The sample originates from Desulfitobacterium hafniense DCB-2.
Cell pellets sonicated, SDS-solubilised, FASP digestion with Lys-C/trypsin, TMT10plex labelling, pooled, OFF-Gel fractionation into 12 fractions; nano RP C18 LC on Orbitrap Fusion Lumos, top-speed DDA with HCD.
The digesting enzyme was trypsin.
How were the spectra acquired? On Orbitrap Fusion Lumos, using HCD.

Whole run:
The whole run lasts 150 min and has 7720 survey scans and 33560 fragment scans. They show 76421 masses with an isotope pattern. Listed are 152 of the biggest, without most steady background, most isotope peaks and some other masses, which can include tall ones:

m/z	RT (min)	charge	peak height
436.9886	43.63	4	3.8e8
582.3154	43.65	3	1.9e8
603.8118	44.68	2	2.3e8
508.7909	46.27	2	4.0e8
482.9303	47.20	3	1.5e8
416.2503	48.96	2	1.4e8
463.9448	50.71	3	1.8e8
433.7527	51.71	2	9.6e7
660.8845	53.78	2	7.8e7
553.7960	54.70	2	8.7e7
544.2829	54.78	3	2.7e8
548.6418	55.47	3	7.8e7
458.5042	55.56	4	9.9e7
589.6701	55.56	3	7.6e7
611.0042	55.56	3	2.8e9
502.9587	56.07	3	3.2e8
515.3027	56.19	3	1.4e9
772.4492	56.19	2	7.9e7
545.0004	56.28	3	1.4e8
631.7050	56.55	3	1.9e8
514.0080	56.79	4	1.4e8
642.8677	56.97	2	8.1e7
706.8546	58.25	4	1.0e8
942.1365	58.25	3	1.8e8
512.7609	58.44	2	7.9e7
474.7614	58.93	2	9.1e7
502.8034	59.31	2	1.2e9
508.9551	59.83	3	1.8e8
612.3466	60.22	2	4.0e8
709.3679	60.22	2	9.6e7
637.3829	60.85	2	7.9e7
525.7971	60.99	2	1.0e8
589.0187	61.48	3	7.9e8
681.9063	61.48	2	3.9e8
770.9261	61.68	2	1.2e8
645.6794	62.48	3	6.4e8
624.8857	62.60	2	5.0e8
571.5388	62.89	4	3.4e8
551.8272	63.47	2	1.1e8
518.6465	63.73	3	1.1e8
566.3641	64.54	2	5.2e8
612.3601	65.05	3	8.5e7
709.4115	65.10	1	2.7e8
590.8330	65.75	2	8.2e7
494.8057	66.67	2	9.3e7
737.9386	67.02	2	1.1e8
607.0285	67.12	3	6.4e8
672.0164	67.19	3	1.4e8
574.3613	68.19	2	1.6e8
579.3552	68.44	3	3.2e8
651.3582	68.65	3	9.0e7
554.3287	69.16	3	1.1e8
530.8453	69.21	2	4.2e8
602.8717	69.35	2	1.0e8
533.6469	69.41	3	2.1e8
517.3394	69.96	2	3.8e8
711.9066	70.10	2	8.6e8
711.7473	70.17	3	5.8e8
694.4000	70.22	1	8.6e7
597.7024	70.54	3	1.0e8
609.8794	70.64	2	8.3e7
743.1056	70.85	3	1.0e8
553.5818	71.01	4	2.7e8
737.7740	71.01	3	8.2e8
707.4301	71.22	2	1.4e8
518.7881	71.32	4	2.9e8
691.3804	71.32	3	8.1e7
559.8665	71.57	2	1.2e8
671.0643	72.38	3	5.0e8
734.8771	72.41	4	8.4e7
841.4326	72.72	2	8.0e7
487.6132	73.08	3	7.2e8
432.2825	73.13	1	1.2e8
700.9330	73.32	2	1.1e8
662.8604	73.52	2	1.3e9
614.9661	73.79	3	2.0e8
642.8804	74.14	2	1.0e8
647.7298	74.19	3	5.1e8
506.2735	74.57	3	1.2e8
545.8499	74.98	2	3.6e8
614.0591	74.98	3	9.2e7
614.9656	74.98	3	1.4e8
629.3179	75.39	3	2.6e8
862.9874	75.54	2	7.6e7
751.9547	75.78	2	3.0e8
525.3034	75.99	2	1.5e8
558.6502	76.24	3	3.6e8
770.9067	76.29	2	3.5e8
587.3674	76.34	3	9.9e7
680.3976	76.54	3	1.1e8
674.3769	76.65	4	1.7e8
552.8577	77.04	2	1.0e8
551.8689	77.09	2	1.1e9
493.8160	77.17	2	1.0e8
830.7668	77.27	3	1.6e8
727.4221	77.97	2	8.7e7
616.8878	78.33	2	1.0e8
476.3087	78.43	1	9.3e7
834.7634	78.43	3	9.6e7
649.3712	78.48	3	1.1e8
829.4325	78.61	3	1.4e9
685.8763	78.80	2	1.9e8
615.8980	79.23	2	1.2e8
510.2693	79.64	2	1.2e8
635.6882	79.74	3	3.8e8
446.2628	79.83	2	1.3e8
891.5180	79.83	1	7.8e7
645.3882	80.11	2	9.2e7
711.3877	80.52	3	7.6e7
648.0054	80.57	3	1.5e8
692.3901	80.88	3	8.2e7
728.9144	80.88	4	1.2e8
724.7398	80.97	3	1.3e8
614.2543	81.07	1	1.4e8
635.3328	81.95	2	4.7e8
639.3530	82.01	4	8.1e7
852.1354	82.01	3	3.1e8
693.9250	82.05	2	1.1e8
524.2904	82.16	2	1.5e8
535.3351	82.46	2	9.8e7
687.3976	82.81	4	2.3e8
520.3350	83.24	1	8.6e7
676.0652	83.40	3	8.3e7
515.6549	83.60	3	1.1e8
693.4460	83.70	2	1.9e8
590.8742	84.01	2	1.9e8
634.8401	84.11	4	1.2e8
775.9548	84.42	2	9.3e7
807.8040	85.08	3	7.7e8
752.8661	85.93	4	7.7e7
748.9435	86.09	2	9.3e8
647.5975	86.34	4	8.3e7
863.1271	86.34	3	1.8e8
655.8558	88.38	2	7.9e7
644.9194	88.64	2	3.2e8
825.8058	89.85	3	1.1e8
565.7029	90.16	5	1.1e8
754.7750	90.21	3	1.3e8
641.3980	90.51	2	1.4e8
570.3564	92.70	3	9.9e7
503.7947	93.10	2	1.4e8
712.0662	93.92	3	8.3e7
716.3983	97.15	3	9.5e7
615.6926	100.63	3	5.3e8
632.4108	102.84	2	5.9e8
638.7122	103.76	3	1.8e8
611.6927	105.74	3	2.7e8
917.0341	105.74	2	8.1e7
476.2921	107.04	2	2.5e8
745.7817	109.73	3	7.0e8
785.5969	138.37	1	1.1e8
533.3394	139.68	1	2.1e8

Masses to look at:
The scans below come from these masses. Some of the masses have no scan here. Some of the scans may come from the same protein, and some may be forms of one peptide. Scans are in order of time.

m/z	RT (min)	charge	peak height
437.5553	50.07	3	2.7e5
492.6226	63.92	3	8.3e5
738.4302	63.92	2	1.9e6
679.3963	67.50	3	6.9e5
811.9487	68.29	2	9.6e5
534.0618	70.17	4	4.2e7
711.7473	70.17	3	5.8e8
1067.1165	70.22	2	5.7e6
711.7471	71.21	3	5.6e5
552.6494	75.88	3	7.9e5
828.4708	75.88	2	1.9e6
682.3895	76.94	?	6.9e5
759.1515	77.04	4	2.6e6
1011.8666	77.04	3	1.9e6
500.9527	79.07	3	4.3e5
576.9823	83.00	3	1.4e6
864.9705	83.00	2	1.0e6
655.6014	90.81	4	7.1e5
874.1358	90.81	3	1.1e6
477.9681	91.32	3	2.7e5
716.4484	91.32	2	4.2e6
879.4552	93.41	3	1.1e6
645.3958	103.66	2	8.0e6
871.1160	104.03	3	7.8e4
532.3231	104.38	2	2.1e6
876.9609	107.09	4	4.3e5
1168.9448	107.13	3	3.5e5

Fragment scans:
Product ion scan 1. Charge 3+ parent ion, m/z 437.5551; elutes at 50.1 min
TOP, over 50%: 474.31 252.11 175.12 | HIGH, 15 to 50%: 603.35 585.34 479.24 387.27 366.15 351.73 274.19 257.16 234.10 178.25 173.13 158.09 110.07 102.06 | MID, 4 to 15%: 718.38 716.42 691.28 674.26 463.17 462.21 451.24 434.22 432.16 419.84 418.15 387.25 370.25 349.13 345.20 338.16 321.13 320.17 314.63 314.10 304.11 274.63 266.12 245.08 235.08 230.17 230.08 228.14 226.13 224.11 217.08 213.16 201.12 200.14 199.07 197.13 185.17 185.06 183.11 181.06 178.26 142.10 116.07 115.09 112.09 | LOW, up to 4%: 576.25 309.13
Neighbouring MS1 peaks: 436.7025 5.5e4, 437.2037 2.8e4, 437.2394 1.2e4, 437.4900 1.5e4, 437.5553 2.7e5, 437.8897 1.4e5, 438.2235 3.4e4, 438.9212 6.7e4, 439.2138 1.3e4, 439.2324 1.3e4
Explained peaks:
102.06  imm E
110.07  imm H
112.09  imm R-NH3
158.09  y1-NH3
173.13  int(SL-CO)
175.12  y1
183.11  int(SL-H2O)
185.17  int(LV-CO)
199.07  int(ES-H2O)
200.14  int(NL-CO)
201.12  int(SL)
213.16  int(LV)
217.08  int(ES)
224.11  a3
228.14  int(NL)
230.08  int(ND)
234.10  b3-H2O
245.08  int(DE)
252.11  b3
257.16  y2-NH3
274.19  y2
309.13  int(GHN)
338.16  a4
349.13  b4-NH3
366.15  b4
370.25  y3-NH3
387.27  y3
451.24  a5
462.21  b5-NH3
474.31  y4
479.24  b5
576.25  b6-NH3
585.34  y5-H2O
603.35  y5
691.28  b7-NH3
718.38  y6
Rank 1: GGHNLNDESLVR
Probability: 0.99
Next best: none close
From: Urocanate reductase (Dhaf_4309, B8FUP4)

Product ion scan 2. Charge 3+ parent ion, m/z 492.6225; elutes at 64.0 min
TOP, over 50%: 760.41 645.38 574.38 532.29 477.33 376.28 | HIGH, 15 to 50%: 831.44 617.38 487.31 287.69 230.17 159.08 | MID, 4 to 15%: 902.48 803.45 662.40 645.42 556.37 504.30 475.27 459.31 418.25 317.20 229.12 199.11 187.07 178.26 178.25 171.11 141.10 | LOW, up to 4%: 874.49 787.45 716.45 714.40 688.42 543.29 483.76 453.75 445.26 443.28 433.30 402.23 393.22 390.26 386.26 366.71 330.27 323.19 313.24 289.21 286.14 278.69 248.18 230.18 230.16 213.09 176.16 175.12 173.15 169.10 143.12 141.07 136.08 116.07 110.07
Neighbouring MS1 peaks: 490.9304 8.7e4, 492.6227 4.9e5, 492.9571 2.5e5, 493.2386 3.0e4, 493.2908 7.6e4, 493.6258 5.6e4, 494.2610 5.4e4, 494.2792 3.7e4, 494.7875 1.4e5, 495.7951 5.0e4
Explained peaks:
141.07  int(TG-H2O)
141.10  int(AP-CO)
143.12  int(GL-CO)
159.08  int(TG)
169.10  int(AP)
171.11  int(GL)
187.07  int(N(deam)A)
199.11  int(PT)
229.12  int(LN(deam))
230.16  y2-H2O 2+
230.17  intact tag
278.69  y3-H2O 2+
286.14  int(GLN(deam))
287.69  y3 2+
289.21  a1
317.20  b1
376.28  y1
390.26  a2
418.25  b2
459.31  y2-H2O
475.27  b3
477.33  y2
504.30  a4
532.29  b4
556.37  y3-H2O
574.38  y3
617.38  a5
645.38  b5
645.42  y4
716.45  y5
760.41  b6
803.45  a7
831.44  b7
874.49  a8
902.48  b8
Rank 1: (tmt)-STGGLN(deam)AAPTK(tmt)
Probability: 0.99
Next best: none close
From: Urocanate reductase (Dhaf_4309, B8FUP4)

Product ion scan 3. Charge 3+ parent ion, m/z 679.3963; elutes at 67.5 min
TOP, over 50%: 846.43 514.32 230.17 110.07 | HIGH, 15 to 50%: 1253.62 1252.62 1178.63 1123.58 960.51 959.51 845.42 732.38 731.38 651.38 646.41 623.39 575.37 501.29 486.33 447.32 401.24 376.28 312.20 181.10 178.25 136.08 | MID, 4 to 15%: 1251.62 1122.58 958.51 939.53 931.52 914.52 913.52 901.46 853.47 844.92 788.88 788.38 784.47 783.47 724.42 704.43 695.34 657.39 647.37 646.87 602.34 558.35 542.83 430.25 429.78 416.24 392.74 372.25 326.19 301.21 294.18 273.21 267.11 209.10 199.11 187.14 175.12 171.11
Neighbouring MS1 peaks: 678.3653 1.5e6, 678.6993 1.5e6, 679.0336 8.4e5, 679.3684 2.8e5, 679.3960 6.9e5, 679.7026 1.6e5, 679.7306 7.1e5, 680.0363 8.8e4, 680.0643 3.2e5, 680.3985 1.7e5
Explained peaks:
136.08  imm Y
230.17  intact tag
273.21  a1
301.21  b1
376.28  y1
429.78  b4 2+
430.25  b2
501.29  b3
542.83  b6 2+
724.42  y4
853.47  y5
1178.63  y8
Rank 1: (tmt)-AEAK(tmt)PEVEANYK(tmt)
Probability: 0.90
Next best: none close
From: Urocanate reductase (Dhaf_4309, B8FUP4)

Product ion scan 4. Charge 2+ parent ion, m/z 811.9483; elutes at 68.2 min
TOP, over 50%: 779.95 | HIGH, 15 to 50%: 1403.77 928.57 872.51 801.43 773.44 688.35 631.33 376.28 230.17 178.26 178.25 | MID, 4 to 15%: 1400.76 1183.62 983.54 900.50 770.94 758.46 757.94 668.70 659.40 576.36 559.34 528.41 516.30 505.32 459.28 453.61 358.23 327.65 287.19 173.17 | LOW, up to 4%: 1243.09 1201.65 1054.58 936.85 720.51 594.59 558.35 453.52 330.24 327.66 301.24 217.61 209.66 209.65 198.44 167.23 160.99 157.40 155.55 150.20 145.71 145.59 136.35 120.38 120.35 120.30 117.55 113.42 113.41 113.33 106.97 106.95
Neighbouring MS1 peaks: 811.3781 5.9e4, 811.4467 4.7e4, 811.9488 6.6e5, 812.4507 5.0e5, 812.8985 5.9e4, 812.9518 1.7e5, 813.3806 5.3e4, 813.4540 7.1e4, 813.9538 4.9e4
Explained peaks:
230.17  intact tag
287.19  b1
330.24  a2
358.23  b2
376.28  y1
459.28  b3
505.32  y2
516.30  b4
558.35  y3-H2O
576.36  y3
631.33  b5
659.40  y4-CH4SO
688.35  b6
758.46  y5-CH4SO
773.44  a7
779.95  precursor-CH4SO 2+
801.43  b7
872.51  a8
900.50  b8
928.57  y7-CH4SO
983.54  b9-CH4SO
1054.58  b10-CH4SO
1183.62  b11-CH4SO
Rank 1: (tmt)-GATGDGIVM(ox)AEK(tmt)
Probability: 0.99
Next best: none close
From: Urocanate reductase (Dhaf_4309, B8FUP4)

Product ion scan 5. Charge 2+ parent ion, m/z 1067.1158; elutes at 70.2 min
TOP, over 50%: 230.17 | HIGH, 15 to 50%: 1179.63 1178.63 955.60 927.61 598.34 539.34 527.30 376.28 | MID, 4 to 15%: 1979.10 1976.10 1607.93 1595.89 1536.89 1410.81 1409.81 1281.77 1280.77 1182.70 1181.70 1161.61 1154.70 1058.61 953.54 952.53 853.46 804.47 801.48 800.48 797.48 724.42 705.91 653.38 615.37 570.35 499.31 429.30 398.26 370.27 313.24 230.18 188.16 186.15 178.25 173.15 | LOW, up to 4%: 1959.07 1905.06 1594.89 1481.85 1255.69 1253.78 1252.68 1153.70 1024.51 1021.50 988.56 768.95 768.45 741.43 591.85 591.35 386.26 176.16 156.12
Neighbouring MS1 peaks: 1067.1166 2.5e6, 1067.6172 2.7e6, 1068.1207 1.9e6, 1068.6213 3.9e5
Compared with scan 3, this peptide measures about 97.05 Da heavier. Recurring here: that scan's y1, y4, y5 and y8. Moved by the same mass, divided by the ion's charge: scan 3's b1 to 398.26 (b2 here), b2 to 527.30 (b3 here), b3 to 598.34 (b4 here), b6 2+ to 591.35 (b7 2+ here).
Explained peaks:
230.17  intact tag
370.27  a2
376.28  y1
398.26  b2
429.30  int(AK(tmt))
499.31  a3
527.30  b3
539.34  y2
570.35  a4
591.35  b7 2+
591.85  b7 2+ 13C
598.34  b4
653.38  y3
724.42  y4
768.45  y9 2+
768.95  y9 2+ 13C
853.46  y5
927.61  a5
952.53  y6
955.60  b5
1153.70  a7
1154.70  a7 13C
1161.61  y8-NH3
1178.63  y8
1179.63  y8 13C
1181.70  b7
1182.70  b7 13C
1280.77  b8
1281.77  b8 13C
1409.81  b9
1410.81  b9 13C
1594.89  b11
Rank 1: (tmt)-PAEAK(tmt)PEVEANYK(tmt)
Probability: 0.99
Next best: none close
From: Urocanate reductase (Dhaf_4309, B8FUP4)

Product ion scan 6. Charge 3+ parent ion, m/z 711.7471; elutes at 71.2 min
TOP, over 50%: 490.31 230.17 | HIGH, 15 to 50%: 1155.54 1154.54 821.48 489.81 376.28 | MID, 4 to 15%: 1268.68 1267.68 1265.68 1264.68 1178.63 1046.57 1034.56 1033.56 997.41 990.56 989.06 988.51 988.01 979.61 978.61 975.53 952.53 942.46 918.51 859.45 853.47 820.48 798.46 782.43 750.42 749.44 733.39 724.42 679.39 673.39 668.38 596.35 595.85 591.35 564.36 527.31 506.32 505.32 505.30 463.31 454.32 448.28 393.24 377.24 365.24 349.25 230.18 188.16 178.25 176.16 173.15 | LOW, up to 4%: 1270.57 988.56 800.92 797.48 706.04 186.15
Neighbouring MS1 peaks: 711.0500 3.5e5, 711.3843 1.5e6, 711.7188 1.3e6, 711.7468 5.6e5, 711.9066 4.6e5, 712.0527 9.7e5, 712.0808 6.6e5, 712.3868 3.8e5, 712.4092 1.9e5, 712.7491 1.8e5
The same neutral mass as scan 5, at another charge. The peaks in common include that scan's b3, b7 2+, y1, y4, y5, y6 and y8.
Explained peaks:
230.17  intact tag
376.28  y1
527.31  b3
591.35  b7 2+
724.42  y4
853.47  y5
952.53  y6
1178.63  y8
Rank 1: (tmt)-PAEAK(tmt)PEVEANYK(tmt)
Probability: 0.90
Next best: none close
From: Urocanate reductase (Dhaf_4309, B8FUP4)

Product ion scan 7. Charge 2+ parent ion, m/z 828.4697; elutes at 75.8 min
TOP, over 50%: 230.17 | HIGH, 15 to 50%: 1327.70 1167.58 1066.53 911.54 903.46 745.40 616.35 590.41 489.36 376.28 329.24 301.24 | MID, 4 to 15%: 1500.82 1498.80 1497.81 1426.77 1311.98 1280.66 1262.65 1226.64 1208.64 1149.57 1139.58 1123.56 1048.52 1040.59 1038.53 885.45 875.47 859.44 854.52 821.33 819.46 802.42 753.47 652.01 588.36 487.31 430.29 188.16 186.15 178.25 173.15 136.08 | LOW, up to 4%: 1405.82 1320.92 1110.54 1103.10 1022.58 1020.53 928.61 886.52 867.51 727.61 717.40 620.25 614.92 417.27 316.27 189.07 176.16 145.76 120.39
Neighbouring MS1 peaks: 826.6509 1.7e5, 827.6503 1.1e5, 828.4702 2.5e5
Explained peaks:
136.08  imm Y
230.17  intact tag
301.24  a1
329.24  b1
376.28  y1
430.29  b2
487.31  b3
489.36  y2
588.36  a4
590.41  y3
616.35  b4
717.40  a5
745.40  b5
753.47  y4
802.42  b6
819.46  precursor-H2O 2+
854.52  y5
875.47  a7
885.45  b7-H2O
903.46  b7
911.54  y6
1022.58  y7-H2O
1038.53  a8
1040.59  y7
1048.52  b8-H2O
1066.53  b8
1139.58  a9
1149.57  b9-H2O
1167.58  b9
1208.64  y9-H2O
1226.64  y9
1262.65  b10-H2O
1280.66  b10
1327.70  y10
Rank 1: (tmt)-VTGEEGTYTIK(tmt)
Probability: 0.99
Next best: none close
From: Urocanate reductase (Dhaf_4309, B8FUP4)

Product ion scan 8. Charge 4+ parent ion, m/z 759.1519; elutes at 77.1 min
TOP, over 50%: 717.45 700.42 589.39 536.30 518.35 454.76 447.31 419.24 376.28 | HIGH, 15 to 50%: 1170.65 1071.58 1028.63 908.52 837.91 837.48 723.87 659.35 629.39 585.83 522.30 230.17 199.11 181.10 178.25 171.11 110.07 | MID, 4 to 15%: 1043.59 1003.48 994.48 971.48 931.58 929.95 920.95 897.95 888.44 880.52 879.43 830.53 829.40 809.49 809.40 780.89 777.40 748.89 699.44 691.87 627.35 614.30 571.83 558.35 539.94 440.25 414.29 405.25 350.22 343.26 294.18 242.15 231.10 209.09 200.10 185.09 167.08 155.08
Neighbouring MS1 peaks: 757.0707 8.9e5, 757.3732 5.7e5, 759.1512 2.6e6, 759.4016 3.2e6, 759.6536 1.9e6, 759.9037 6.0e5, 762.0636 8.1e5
Explained peaks:
110.07  imm H
171.11  int(PT-CO)
181.10  int(PT-H2O)
199.11  int(PT)
200.10  int(QA)
230.17  intact tag
231.10  int(TE)
242.15  int(IQ)
343.26  b1
376.28  y1
414.29  b2
419.24  b7 2+
440.25  int(PTIQ)
447.31  y2
454.76  b8 2+
518.35  y3
536.30  b9 2+
558.35  b4
585.83  b10 2+
589.39  y4
629.39  b5
659.35  b11 2+
700.42  b6
717.45  y5
723.87  b12 2+
780.89  b13 2+
809.40  b14 2+
809.49  a7
829.40  b15-NH3 2+
830.53  y6
837.48  b7
837.91  b15 2+
879.43  b16-H2O 2+
880.52  a8
888.44  b16 2+
908.52  b8
929.95  b17-H2O 2+
931.58  y7
994.48  b18-H2O 2+
1003.48  b18 2+
1028.63  y8
1043.59  a9
1071.58  b9
1170.65  b10
Rank 1: (tmt)-IAGSAAHAYVM(ox)ENGGTTEPTIQAAAK(tmt)
Probability: 0.99
Next best: none close
From: Urocanate reductase (Dhaf_4309, B8FUP4)

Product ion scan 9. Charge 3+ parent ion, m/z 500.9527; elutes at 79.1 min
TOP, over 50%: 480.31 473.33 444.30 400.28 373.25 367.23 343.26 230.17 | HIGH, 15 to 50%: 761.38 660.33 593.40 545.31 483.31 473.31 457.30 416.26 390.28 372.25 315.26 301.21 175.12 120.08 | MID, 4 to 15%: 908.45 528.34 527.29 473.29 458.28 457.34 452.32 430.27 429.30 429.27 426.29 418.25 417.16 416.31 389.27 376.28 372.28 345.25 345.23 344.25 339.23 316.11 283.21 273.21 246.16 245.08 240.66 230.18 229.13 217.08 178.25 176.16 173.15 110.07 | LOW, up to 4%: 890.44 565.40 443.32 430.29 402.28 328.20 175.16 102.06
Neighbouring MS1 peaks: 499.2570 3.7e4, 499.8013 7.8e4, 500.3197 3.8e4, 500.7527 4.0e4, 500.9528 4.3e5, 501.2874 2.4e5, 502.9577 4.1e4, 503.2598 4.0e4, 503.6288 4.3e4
Explained peaks:
102.06  imm E
110.07  imm H
120.08  imm F
175.12  y1
229.13  y2-NH3
230.17  intact tag
240.66  b2 2+
246.16  y2
316.11  int(DEA)
328.20  y3-NH3
339.23  a1
345.23  y3
367.23  b1
416.26  y4
417.16  int(TDEA)
452.32  a2
480.31  b2
527.29  y5-H2O
545.31  y5
565.40  a3
593.40  b3
660.33  y6
761.38  y7
890.44  y8-H2O
908.45  y8
Rank 1: (tmt)-HLLFTDEAVAR
Probability: 0.99
Next best: none close
From: Dihydroorotase (pyrC, B8FT12)

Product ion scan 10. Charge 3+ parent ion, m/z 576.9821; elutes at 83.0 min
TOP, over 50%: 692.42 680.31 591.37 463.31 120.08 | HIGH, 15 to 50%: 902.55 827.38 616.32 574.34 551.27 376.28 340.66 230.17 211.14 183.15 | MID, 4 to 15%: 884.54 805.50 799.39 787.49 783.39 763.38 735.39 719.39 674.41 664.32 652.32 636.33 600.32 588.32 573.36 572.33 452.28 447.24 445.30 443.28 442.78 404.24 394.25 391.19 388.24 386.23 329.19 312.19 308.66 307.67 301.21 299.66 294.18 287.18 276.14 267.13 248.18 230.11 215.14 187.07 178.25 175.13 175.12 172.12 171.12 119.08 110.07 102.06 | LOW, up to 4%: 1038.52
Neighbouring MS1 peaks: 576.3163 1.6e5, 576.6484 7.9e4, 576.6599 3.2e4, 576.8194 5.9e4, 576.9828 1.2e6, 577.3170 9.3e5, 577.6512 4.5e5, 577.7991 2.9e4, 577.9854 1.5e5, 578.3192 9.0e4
Explained peaks:
102.06  imm E
120.08  imm F
183.15  int(PL-CO)
211.14  int(PL)
215.14  int(LT)
230.11  int(TQ)
230.17  intact tag
287.18  y3-H2O 2+
294.18  int(PLT-H2O)
301.21  b1
312.19  int(PLT)
376.28  y1
388.24  b2
394.25  y5-H2O 2+
442.78  y6-H2O 2+
443.28  y6-H2O 2+ 13C
445.30  y2-H2O
463.31  y2
551.27  b3
573.36  y3-H2O
574.34  y3-NH3
591.37  y3
652.32  a4
674.41  y4-H2O
680.31  b4
692.42  y4
787.49  y5-H2O
799.39  a5
805.50  y5
827.38  b5
884.54  y6-H2O
902.55  y6
Rank 1: (tmt)-ASM(diox)EFPLTQSK(tmt)
Probability: 0.90
Next best: none close
From: Urocanate reductase (Dhaf_4309, B8FUP4)

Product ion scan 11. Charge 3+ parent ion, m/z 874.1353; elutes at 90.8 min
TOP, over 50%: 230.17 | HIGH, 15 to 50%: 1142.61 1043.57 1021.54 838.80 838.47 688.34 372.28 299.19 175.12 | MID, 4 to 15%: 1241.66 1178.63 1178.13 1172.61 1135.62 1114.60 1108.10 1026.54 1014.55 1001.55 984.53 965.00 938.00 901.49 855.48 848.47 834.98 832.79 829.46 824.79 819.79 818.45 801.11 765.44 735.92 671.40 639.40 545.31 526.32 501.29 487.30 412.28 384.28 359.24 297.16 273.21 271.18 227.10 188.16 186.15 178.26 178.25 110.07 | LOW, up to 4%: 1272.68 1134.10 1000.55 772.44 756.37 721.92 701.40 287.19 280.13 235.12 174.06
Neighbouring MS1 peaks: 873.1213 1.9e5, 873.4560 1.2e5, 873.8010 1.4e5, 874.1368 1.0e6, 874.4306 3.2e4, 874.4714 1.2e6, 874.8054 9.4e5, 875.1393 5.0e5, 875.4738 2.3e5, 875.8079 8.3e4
Explained peaks:
110.07  imm H
175.12  y1
230.17  intact tag
287.19  b1
501.29  b3
545.31  y5
701.40  b5
772.44  b6
901.49  b7
1000.55  b8
1001.55  b8 13C
1021.54  y9
1114.60  b9
Rank 1: (tmt)-GVDVTAEVNPHHLLFTDEAVAR selected as M+1
Probability: 0.85
Next best: none close
From: Dihydroorotase (pyrC, B8FT12)

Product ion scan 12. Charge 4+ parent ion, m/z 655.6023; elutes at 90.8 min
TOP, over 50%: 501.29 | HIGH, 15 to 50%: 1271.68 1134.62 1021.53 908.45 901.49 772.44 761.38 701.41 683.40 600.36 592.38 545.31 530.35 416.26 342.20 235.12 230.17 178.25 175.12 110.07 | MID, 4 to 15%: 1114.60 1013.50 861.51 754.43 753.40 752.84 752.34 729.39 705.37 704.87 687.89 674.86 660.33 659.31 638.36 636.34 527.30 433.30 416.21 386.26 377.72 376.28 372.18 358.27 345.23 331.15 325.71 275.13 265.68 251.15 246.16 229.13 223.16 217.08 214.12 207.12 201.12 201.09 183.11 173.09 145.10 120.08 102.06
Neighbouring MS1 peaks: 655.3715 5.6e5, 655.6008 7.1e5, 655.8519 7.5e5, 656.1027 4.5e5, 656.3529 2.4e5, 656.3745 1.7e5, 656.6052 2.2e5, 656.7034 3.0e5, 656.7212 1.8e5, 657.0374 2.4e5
Compared with scan 9, this peptide measures about 1118.54 Da heavier. The peaks in common include scan 9's y1, y2, y3, y4, y5, y6, y7 and y8.
Explained peaks:
102.06  imm E
110.07  imm H
120.08  imm F
145.10  int(TA-CO)
173.09  int(TA)
175.12  y1
183.11  int(VT-H2O)
201.09  int(AE)
201.12  int(VT)
207.12  int(PH-CO)
214.12  int(VN)
217.08  int(TD)
223.16  int(HL-CO)
229.13  y2-NH3
230.17  intact tag
235.12  int(PH)
246.16  y2
251.15  int(HL)
275.13  int(HH)
345.23  y3
358.27  a2
372.18  int(PHH)
386.26  b2
416.26  y4
501.29  b3
527.30  y5-H2O
545.31  y5
600.36  b4
636.34  y11 2+
660.33  y6
674.86  b11 2+
683.40  b5-H2O
701.41  b5
704.87  y12 2+
705.37  y12 2+ 13C
753.40  y13 2+
754.43  b6-H2O
761.38  y7
772.44  b6
901.49  b7
908.45  y8
1021.53  y9
1114.60  b9
1134.62  y10
1271.68  y11
Rank 1: (tmt)-GVDVTAEVNPHHLLFTDEAVAR
Probability: 0.99
Next best: none close
From: Dihydroorotase (pyrC, B8FT12)

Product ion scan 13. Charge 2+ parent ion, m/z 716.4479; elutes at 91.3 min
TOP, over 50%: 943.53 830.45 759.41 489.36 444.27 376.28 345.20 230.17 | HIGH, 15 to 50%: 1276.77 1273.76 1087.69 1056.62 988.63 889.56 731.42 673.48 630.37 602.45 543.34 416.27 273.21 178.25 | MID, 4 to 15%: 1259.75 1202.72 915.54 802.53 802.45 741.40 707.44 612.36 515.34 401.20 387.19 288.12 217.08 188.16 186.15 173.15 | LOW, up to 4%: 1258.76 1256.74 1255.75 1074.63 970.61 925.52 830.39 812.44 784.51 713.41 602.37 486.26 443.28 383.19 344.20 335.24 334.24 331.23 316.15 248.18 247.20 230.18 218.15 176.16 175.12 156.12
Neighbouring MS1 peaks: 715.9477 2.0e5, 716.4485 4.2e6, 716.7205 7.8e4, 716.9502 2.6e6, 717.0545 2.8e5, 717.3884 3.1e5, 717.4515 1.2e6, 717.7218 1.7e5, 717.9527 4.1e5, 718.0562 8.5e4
Explained peaks:
217.08  int(SE)
230.17  intact tag
288.12  int(SEA)
316.15  int(VSE)
345.20  b1
376.28  y1
387.19  int(VSEA)
401.20  int(SEAI)
416.27  a2
444.27  b2
489.36  y2
515.34  a3
543.34  b3
602.37  a4
602.45  y3
612.36  b4-H2O
630.37  b4
673.48  y4
707.44  precursor-H2O 2+
731.42  a5
741.40  b5-H2O
759.41  b5
784.51  y5-H2O
802.45  a6
802.53  y5
812.44  b6-H2O
830.45  b6
889.56  y6
915.54  a7
925.52  b7-H2O
943.53  b7
970.61  y7-H2O
988.63  y7
1056.62  b8
1087.69  y8
Rank 1: (tmt)-DVVSEAILK(tmt)
Probability: 0.99
Next best: none close
From: Urocanate reductase (Dhaf_4309, B8FUP4)

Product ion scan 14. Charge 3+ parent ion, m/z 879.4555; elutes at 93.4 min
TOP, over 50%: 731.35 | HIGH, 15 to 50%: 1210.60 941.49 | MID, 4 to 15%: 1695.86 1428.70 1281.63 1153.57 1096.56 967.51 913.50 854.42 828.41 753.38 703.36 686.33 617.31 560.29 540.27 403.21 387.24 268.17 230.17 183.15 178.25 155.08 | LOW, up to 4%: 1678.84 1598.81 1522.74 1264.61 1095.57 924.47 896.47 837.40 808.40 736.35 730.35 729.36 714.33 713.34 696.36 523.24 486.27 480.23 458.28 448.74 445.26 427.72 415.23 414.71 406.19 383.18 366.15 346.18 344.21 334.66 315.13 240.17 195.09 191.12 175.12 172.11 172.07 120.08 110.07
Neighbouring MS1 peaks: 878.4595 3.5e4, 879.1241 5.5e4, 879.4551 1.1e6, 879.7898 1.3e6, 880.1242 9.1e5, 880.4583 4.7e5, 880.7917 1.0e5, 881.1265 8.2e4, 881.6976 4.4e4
Explained peaks:
110.07  imm H
120.08  imm F
155.08  int(PG)
172.07  int(GN)
175.12  y1
195.09  int(HG)
230.17  intact tag
268.17  int(IPG)
315.13  int(AGGE)
344.21  b1
346.18  y3
366.15  int(HGGN)
403.21  y4
415.23  int(PGLF)
427.72  y9 2+
445.26  b2
486.27  int(PGLFA)
523.24  y5-NH3
540.27  y5
560.29  b3
617.31  b4
696.36  y7
703.36  a5
713.34  b5-H2O
714.33  b5-NH3
731.35  b5
736.35  y8-NH3
753.38  y8
828.41  b6
837.40  y9-NH3
854.42  y9
913.50  a7
924.47  b7-NH3
941.49  b7
967.51  y10
1095.57  b9
1096.56  y11
1153.57  y12
1210.60  y13
1264.61  y14-NH3
1281.63  y14
1428.70  y15
1598.81  y17
1678.84  y18-NH3
1695.86  y18
Rank 1: (tmt)-NTDGNPIPGLFAGGEITGGVHGGNR
Probability: 0.99
Next best: none close
From: Urocanate reductase (Dhaf_4309, B8FUP4)

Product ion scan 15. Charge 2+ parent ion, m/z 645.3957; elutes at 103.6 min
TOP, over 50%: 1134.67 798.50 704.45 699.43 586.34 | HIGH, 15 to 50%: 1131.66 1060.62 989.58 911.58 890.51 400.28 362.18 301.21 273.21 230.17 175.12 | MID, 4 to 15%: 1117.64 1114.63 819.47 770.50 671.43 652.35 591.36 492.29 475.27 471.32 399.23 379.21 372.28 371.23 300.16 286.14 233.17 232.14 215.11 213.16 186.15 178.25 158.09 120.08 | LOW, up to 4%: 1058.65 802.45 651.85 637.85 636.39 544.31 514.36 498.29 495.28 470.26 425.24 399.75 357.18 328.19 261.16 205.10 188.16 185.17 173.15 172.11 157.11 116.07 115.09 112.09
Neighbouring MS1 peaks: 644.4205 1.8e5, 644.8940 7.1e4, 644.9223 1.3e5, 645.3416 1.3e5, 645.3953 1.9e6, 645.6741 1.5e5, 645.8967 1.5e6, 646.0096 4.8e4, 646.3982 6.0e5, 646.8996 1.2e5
Explained peaks:
112.09  imm R-NH3
120.08  imm F
157.11  y1-H2O
158.09  y1-NH3
175.12  y1
185.17  int(IV-CO)
205.10  int(FG)
213.16  int(IV)
215.11  y2-NH3
230.17  intact tag
232.14  y2
233.17  int(IF-CO)
261.16  int(IF)
273.21  a1
286.14  int(VAD)
300.16  int(ADI)
301.21  b1
328.19  int(DIV)
362.18  y3-NH3
372.28  a2
379.21  y3
399.23  int(VADI)
400.28  b2
471.32  b3
475.27  y4-NH3
492.29  y4
586.34  b4
591.36  y5
636.39  precursor-H2O 2+
671.43  a5
699.43  b5
704.45  y6
770.50  a6
798.50  b6
802.45  y7-NH3
819.47  y7
890.51  y8
911.58  b7
989.58  y9
1058.65  b8
Rank 1: (tmt)-AVADIVIFGR
Probability: 0.99
Next best: none close
From: Urocanate reductase (Dhaf_4309, B8FUP4)

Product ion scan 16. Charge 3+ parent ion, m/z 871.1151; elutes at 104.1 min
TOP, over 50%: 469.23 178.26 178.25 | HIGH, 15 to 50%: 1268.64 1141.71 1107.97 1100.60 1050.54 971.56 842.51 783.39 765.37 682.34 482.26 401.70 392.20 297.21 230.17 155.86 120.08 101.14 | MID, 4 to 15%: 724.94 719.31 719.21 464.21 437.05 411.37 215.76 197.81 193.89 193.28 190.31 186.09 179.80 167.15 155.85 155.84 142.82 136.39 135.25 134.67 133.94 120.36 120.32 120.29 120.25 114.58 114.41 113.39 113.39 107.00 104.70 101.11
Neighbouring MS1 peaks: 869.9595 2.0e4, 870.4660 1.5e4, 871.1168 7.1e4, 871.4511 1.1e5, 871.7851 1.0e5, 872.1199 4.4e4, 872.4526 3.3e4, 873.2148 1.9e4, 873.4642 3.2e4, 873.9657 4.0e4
Explained peaks:
120.08  imm F
230.17  intact tag
392.20  b5 2+
469.23  b7 2+
482.26  b2
682.34  b4
765.37  b5-H2O
783.39  b5
842.51  y8
971.56  y9
1050.54  b8
1100.60  y10
Rank 1: (tmt)-DHAETPGIFENAEEGVVGEIIR
Probability: 0.90
Next best: none close
From: Urocanate reductase (Dhaf_4309, B8FUP4)

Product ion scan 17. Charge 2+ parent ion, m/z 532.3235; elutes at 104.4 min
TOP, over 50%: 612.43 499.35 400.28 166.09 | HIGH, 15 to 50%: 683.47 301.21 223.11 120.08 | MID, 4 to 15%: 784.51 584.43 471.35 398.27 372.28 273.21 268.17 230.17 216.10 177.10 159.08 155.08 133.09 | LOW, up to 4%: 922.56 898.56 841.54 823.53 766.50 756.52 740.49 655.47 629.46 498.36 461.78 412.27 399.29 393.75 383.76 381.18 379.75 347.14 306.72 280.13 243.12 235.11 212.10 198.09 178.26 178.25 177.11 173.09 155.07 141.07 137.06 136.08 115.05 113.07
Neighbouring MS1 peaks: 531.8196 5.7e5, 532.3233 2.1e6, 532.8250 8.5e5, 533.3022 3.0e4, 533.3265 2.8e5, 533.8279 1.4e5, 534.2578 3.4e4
Explained peaks:
115.05  int(GG)
120.08  imm F
141.07  int(TG-H2O)
155.08  int(AT-H2O)
159.08  int(TG)
166.09  y1
173.09  int(AT)
198.09  int(TGG-H2O)
216.10  int(TGG)
223.11  y2
230.17  intact tag
273.21  a1
280.13  y3
301.21  b1
372.28  a2
381.18  y4
400.28  b2
471.35  a3
499.35  b3
584.43  a4
612.43  b4
655.47  a5
683.47  b5
756.52  a6
766.50  b6-H2O
784.51  b6
823.53  b7-H2O
841.54  b7
898.56  b8
Rank 1: (tmt)-AVVLATGGF
Probability: 0.99
Next best: none close
From: Urocanate reductase (Dhaf_4309, B8FUP4)

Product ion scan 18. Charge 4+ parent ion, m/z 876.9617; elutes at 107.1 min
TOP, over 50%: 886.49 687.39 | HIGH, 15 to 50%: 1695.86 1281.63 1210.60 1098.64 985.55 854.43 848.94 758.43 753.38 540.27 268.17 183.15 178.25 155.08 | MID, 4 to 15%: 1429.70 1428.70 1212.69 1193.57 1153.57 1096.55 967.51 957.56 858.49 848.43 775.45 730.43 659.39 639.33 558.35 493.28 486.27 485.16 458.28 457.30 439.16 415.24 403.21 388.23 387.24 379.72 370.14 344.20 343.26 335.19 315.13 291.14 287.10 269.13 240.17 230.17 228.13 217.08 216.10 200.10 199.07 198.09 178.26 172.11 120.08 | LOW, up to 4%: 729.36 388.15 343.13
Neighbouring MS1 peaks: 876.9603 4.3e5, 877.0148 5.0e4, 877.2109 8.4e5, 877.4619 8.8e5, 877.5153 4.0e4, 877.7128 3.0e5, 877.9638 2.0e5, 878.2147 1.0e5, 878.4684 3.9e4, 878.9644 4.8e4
Against scan 14, the neutral mass is about 868.47 Da heavier. Recurring here: scan 14's y9, y10, y11, y12, y13, y14, y15 and y18. Shifted by that mass: scan 14's b1 to 1212.69 (b9 here).
Explained peaks:
120.08  imm F
155.08  int(PG)
172.11  int(AQ-CO)
198.09  int(NT-H2O)
199.07  int(TD-H2O)
200.10  int(AQ)
216.10  int(NT)
217.08  int(TD)
228.13  int(QV)
230.17  intact tag
268.17  int(IPG)
269.13  int(GNP)
287.10  int(DGN)
315.13  int(AGGE)
343.26  b1
388.15  int(NTDG)
403.21  y4
415.24  int(PGLF)
457.30  b2
486.27  int(PGLFA)
540.27  y5
558.35  b3
639.33  y6
659.39  a4
687.39  b4
730.43  a5
753.38  y8
758.43  b5
848.43  y18 2+
848.94  y18 2+ 13C
854.43  y9
858.49  a6
886.49  b6
957.56  a7
967.51  y10
985.55  b7
1096.55  y11
1098.64  b8
1153.57  y12
1193.57  y13-NH3
1210.60  y13
1212.69  b9
1281.63  y14
1428.70  y15
1429.70  y15 13C
1695.86  y18
Rank 1: (tmt)-INTEAQVLNTDGNPIPGLFAGGEITGGVHGGNR
Probability: 0.99
Next best: none close
From: Urocanate reductase (Dhaf_4309, B8FUP4)

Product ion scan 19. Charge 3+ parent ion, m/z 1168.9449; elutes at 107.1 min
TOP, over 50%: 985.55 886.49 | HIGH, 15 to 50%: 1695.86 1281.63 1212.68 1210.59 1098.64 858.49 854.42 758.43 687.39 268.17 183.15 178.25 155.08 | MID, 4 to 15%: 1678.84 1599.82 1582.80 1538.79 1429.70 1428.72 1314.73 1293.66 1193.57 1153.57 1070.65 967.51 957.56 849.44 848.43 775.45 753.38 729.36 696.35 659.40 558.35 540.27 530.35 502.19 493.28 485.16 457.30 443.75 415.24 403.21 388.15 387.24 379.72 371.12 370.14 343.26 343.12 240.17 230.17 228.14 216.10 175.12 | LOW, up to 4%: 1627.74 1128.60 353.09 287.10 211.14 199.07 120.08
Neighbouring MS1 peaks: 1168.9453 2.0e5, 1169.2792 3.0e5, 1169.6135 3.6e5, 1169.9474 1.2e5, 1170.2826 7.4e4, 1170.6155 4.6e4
Same neutral mass as scan 18, in a different charge state and at about the same time. Shared peaks include scan 18's y8, y9, y10, y12, y13, y14, y18 and y18 2+.
Explained peaks:
120.08  imm F
155.08  int(PG)
175.12  y1
183.15  int(PI-CO)
211.14  int(PI)
216.10  int(NT)
228.14  int(QV)
230.17  intact tag
268.17  int(IPG)
287.10  int(DGN)
343.26  b1
388.15  int(NTDG)
403.21  y4
415.24  int(PGLF)
457.30  b2
530.35  a3
540.27  y5
558.35  b3
659.40  a4
687.39  b4
696.35  y7
753.38  y8
758.43  b5
848.43  y18 2+
854.42  y9
858.49  a6
886.49  b6
957.56  a7
967.51  y10
985.55  b7
1070.65  a8
1098.64  b8
1153.57  y12
1193.57  y13-NH3
1210.59  y13
1212.68  b9
1281.63  y14
1582.80  b13-NH3
1599.82  b13
1695.86  y18
Rank 1: (tmt)-INTEAQVLNTDGNPIPGLFAGGEITGGVHGGNR
Probability: 0.99
Next best: none close
From: Urocanate reductase (Dhaf_4309, B8FUP4)

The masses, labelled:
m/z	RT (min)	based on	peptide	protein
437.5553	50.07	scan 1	GGHNLNDESLVR	Urocanate reductase (B8FUP4)
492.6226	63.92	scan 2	(tmt)-STGGLN(deam)AAPTK(tmt)	Urocanate reductase (B8FUP4)
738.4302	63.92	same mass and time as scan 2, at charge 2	(tmt)-STGGLN(deam)AAPTK(tmt)	Urocanate reductase (B8FUP4)
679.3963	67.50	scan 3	(tmt)-AEAK(tmt)PEVEANYK(tmt)	Urocanate reductase (B8FUP4)
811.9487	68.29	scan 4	(tmt)-GATGDGIVM(ox)AEK(tmt)	Urocanate reductase (B8FUP4)
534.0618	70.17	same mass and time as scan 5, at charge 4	(tmt)-PAEAK(tmt)PEVEANYK(tmt)	Urocanate reductase (B8FUP4)
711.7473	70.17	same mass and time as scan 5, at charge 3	(tmt)-PAEAK(tmt)PEVEANYK(tmt)	Urocanate reductase (B8FUP4)
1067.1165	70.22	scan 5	(tmt)-PAEAK(tmt)PEVEANYK(tmt)	Urocanate reductase (B8FUP4)
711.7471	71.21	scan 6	(tmt)-PAEAK(tmt)PEVEANYK(tmt)	Urocanate reductase (B8FUP4)
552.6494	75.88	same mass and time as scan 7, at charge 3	(tmt)-VTGEEGTYTIK(tmt)	Urocanate reductase (B8FUP4)
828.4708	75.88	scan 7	(tmt)-VTGEEGTYTIK(tmt)	Urocanate reductase (B8FUP4)
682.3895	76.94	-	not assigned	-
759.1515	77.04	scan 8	(tmt)-IAGSAAHAYVM(ox)ENGGTTEPTIQAAAK(tmt)	Urocanate reductase (B8FUP4)
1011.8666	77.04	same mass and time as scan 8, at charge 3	(tmt)-IAGSAAHAYVM(ox)ENGGTTEPTIQAAAK(tmt)	Urocanate reductase (B8FUP4)
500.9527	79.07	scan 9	(tmt)-HLLFTDEAVAR	pyrC
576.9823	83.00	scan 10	(tmt)-ASM(diox)EFPLTQSK(tmt)	Urocanate reductase (B8FUP4)
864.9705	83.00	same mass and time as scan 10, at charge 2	(tmt)-ASM(diox)EFPLTQSK(tmt)	Urocanate reductase (B8FUP4)
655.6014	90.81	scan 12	(tmt)-GVDVTAEVNPHHLLFTDEAVAR	pyrC
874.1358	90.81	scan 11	(tmt)-GVDVTAEVNPHHLLFTDEAVAR selected as M+1	pyrC
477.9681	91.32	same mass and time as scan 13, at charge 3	(tmt)-DVVSEAILK(tmt)	Urocanate reductase (B8FUP4)
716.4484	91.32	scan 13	(tmt)-DVVSEAILK(tmt)	Urocanate reductase (B8FUP4)
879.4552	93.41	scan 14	(tmt)-NTDGNPIPGLFAGGEITGGVHGGNR	Urocanate reductase (B8FUP4)
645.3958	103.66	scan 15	(tmt)-AVADIVIFGR	Urocanate reductase (B8FUP4)
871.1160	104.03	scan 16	(tmt)-DHAETPGIFENAEEGVVGEIIR	Urocanate reductase (B8FUP4)
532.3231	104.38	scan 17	(tmt)-AVVLATGGF	Urocanate reductase (B8FUP4)
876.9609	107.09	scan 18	(tmt)-INTEAQVLNTDGNPIPGLFAGGEITGGVHGGNR	Urocanate reductase (B8FUP4)
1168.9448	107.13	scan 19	(tmt)-INTEAQVLNTDGNPIPGLFAGGEITGGVHGGNR	Urocanate reductase (B8FUP4)

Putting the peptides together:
- Scans 1, 2, 3, 4, 5, 6, 7, 8, 10, 13, 14, 15, 16, 17, 18 and 19: 14 peptides of Urocanate reductase (Dhaf_4309, B8FUP4). These scans cover residues 85-95, 116-127, 211-221, 224-232, 256-267, 319-327, 399-409, 428-460, 465-513 and 546-567 of its 598 residues.
- Scans 9, 11 and 12: 2 peptides of Dihydroorotase (pyrC, B8FT12). These scans cover residues 257-278 of its 434 residues.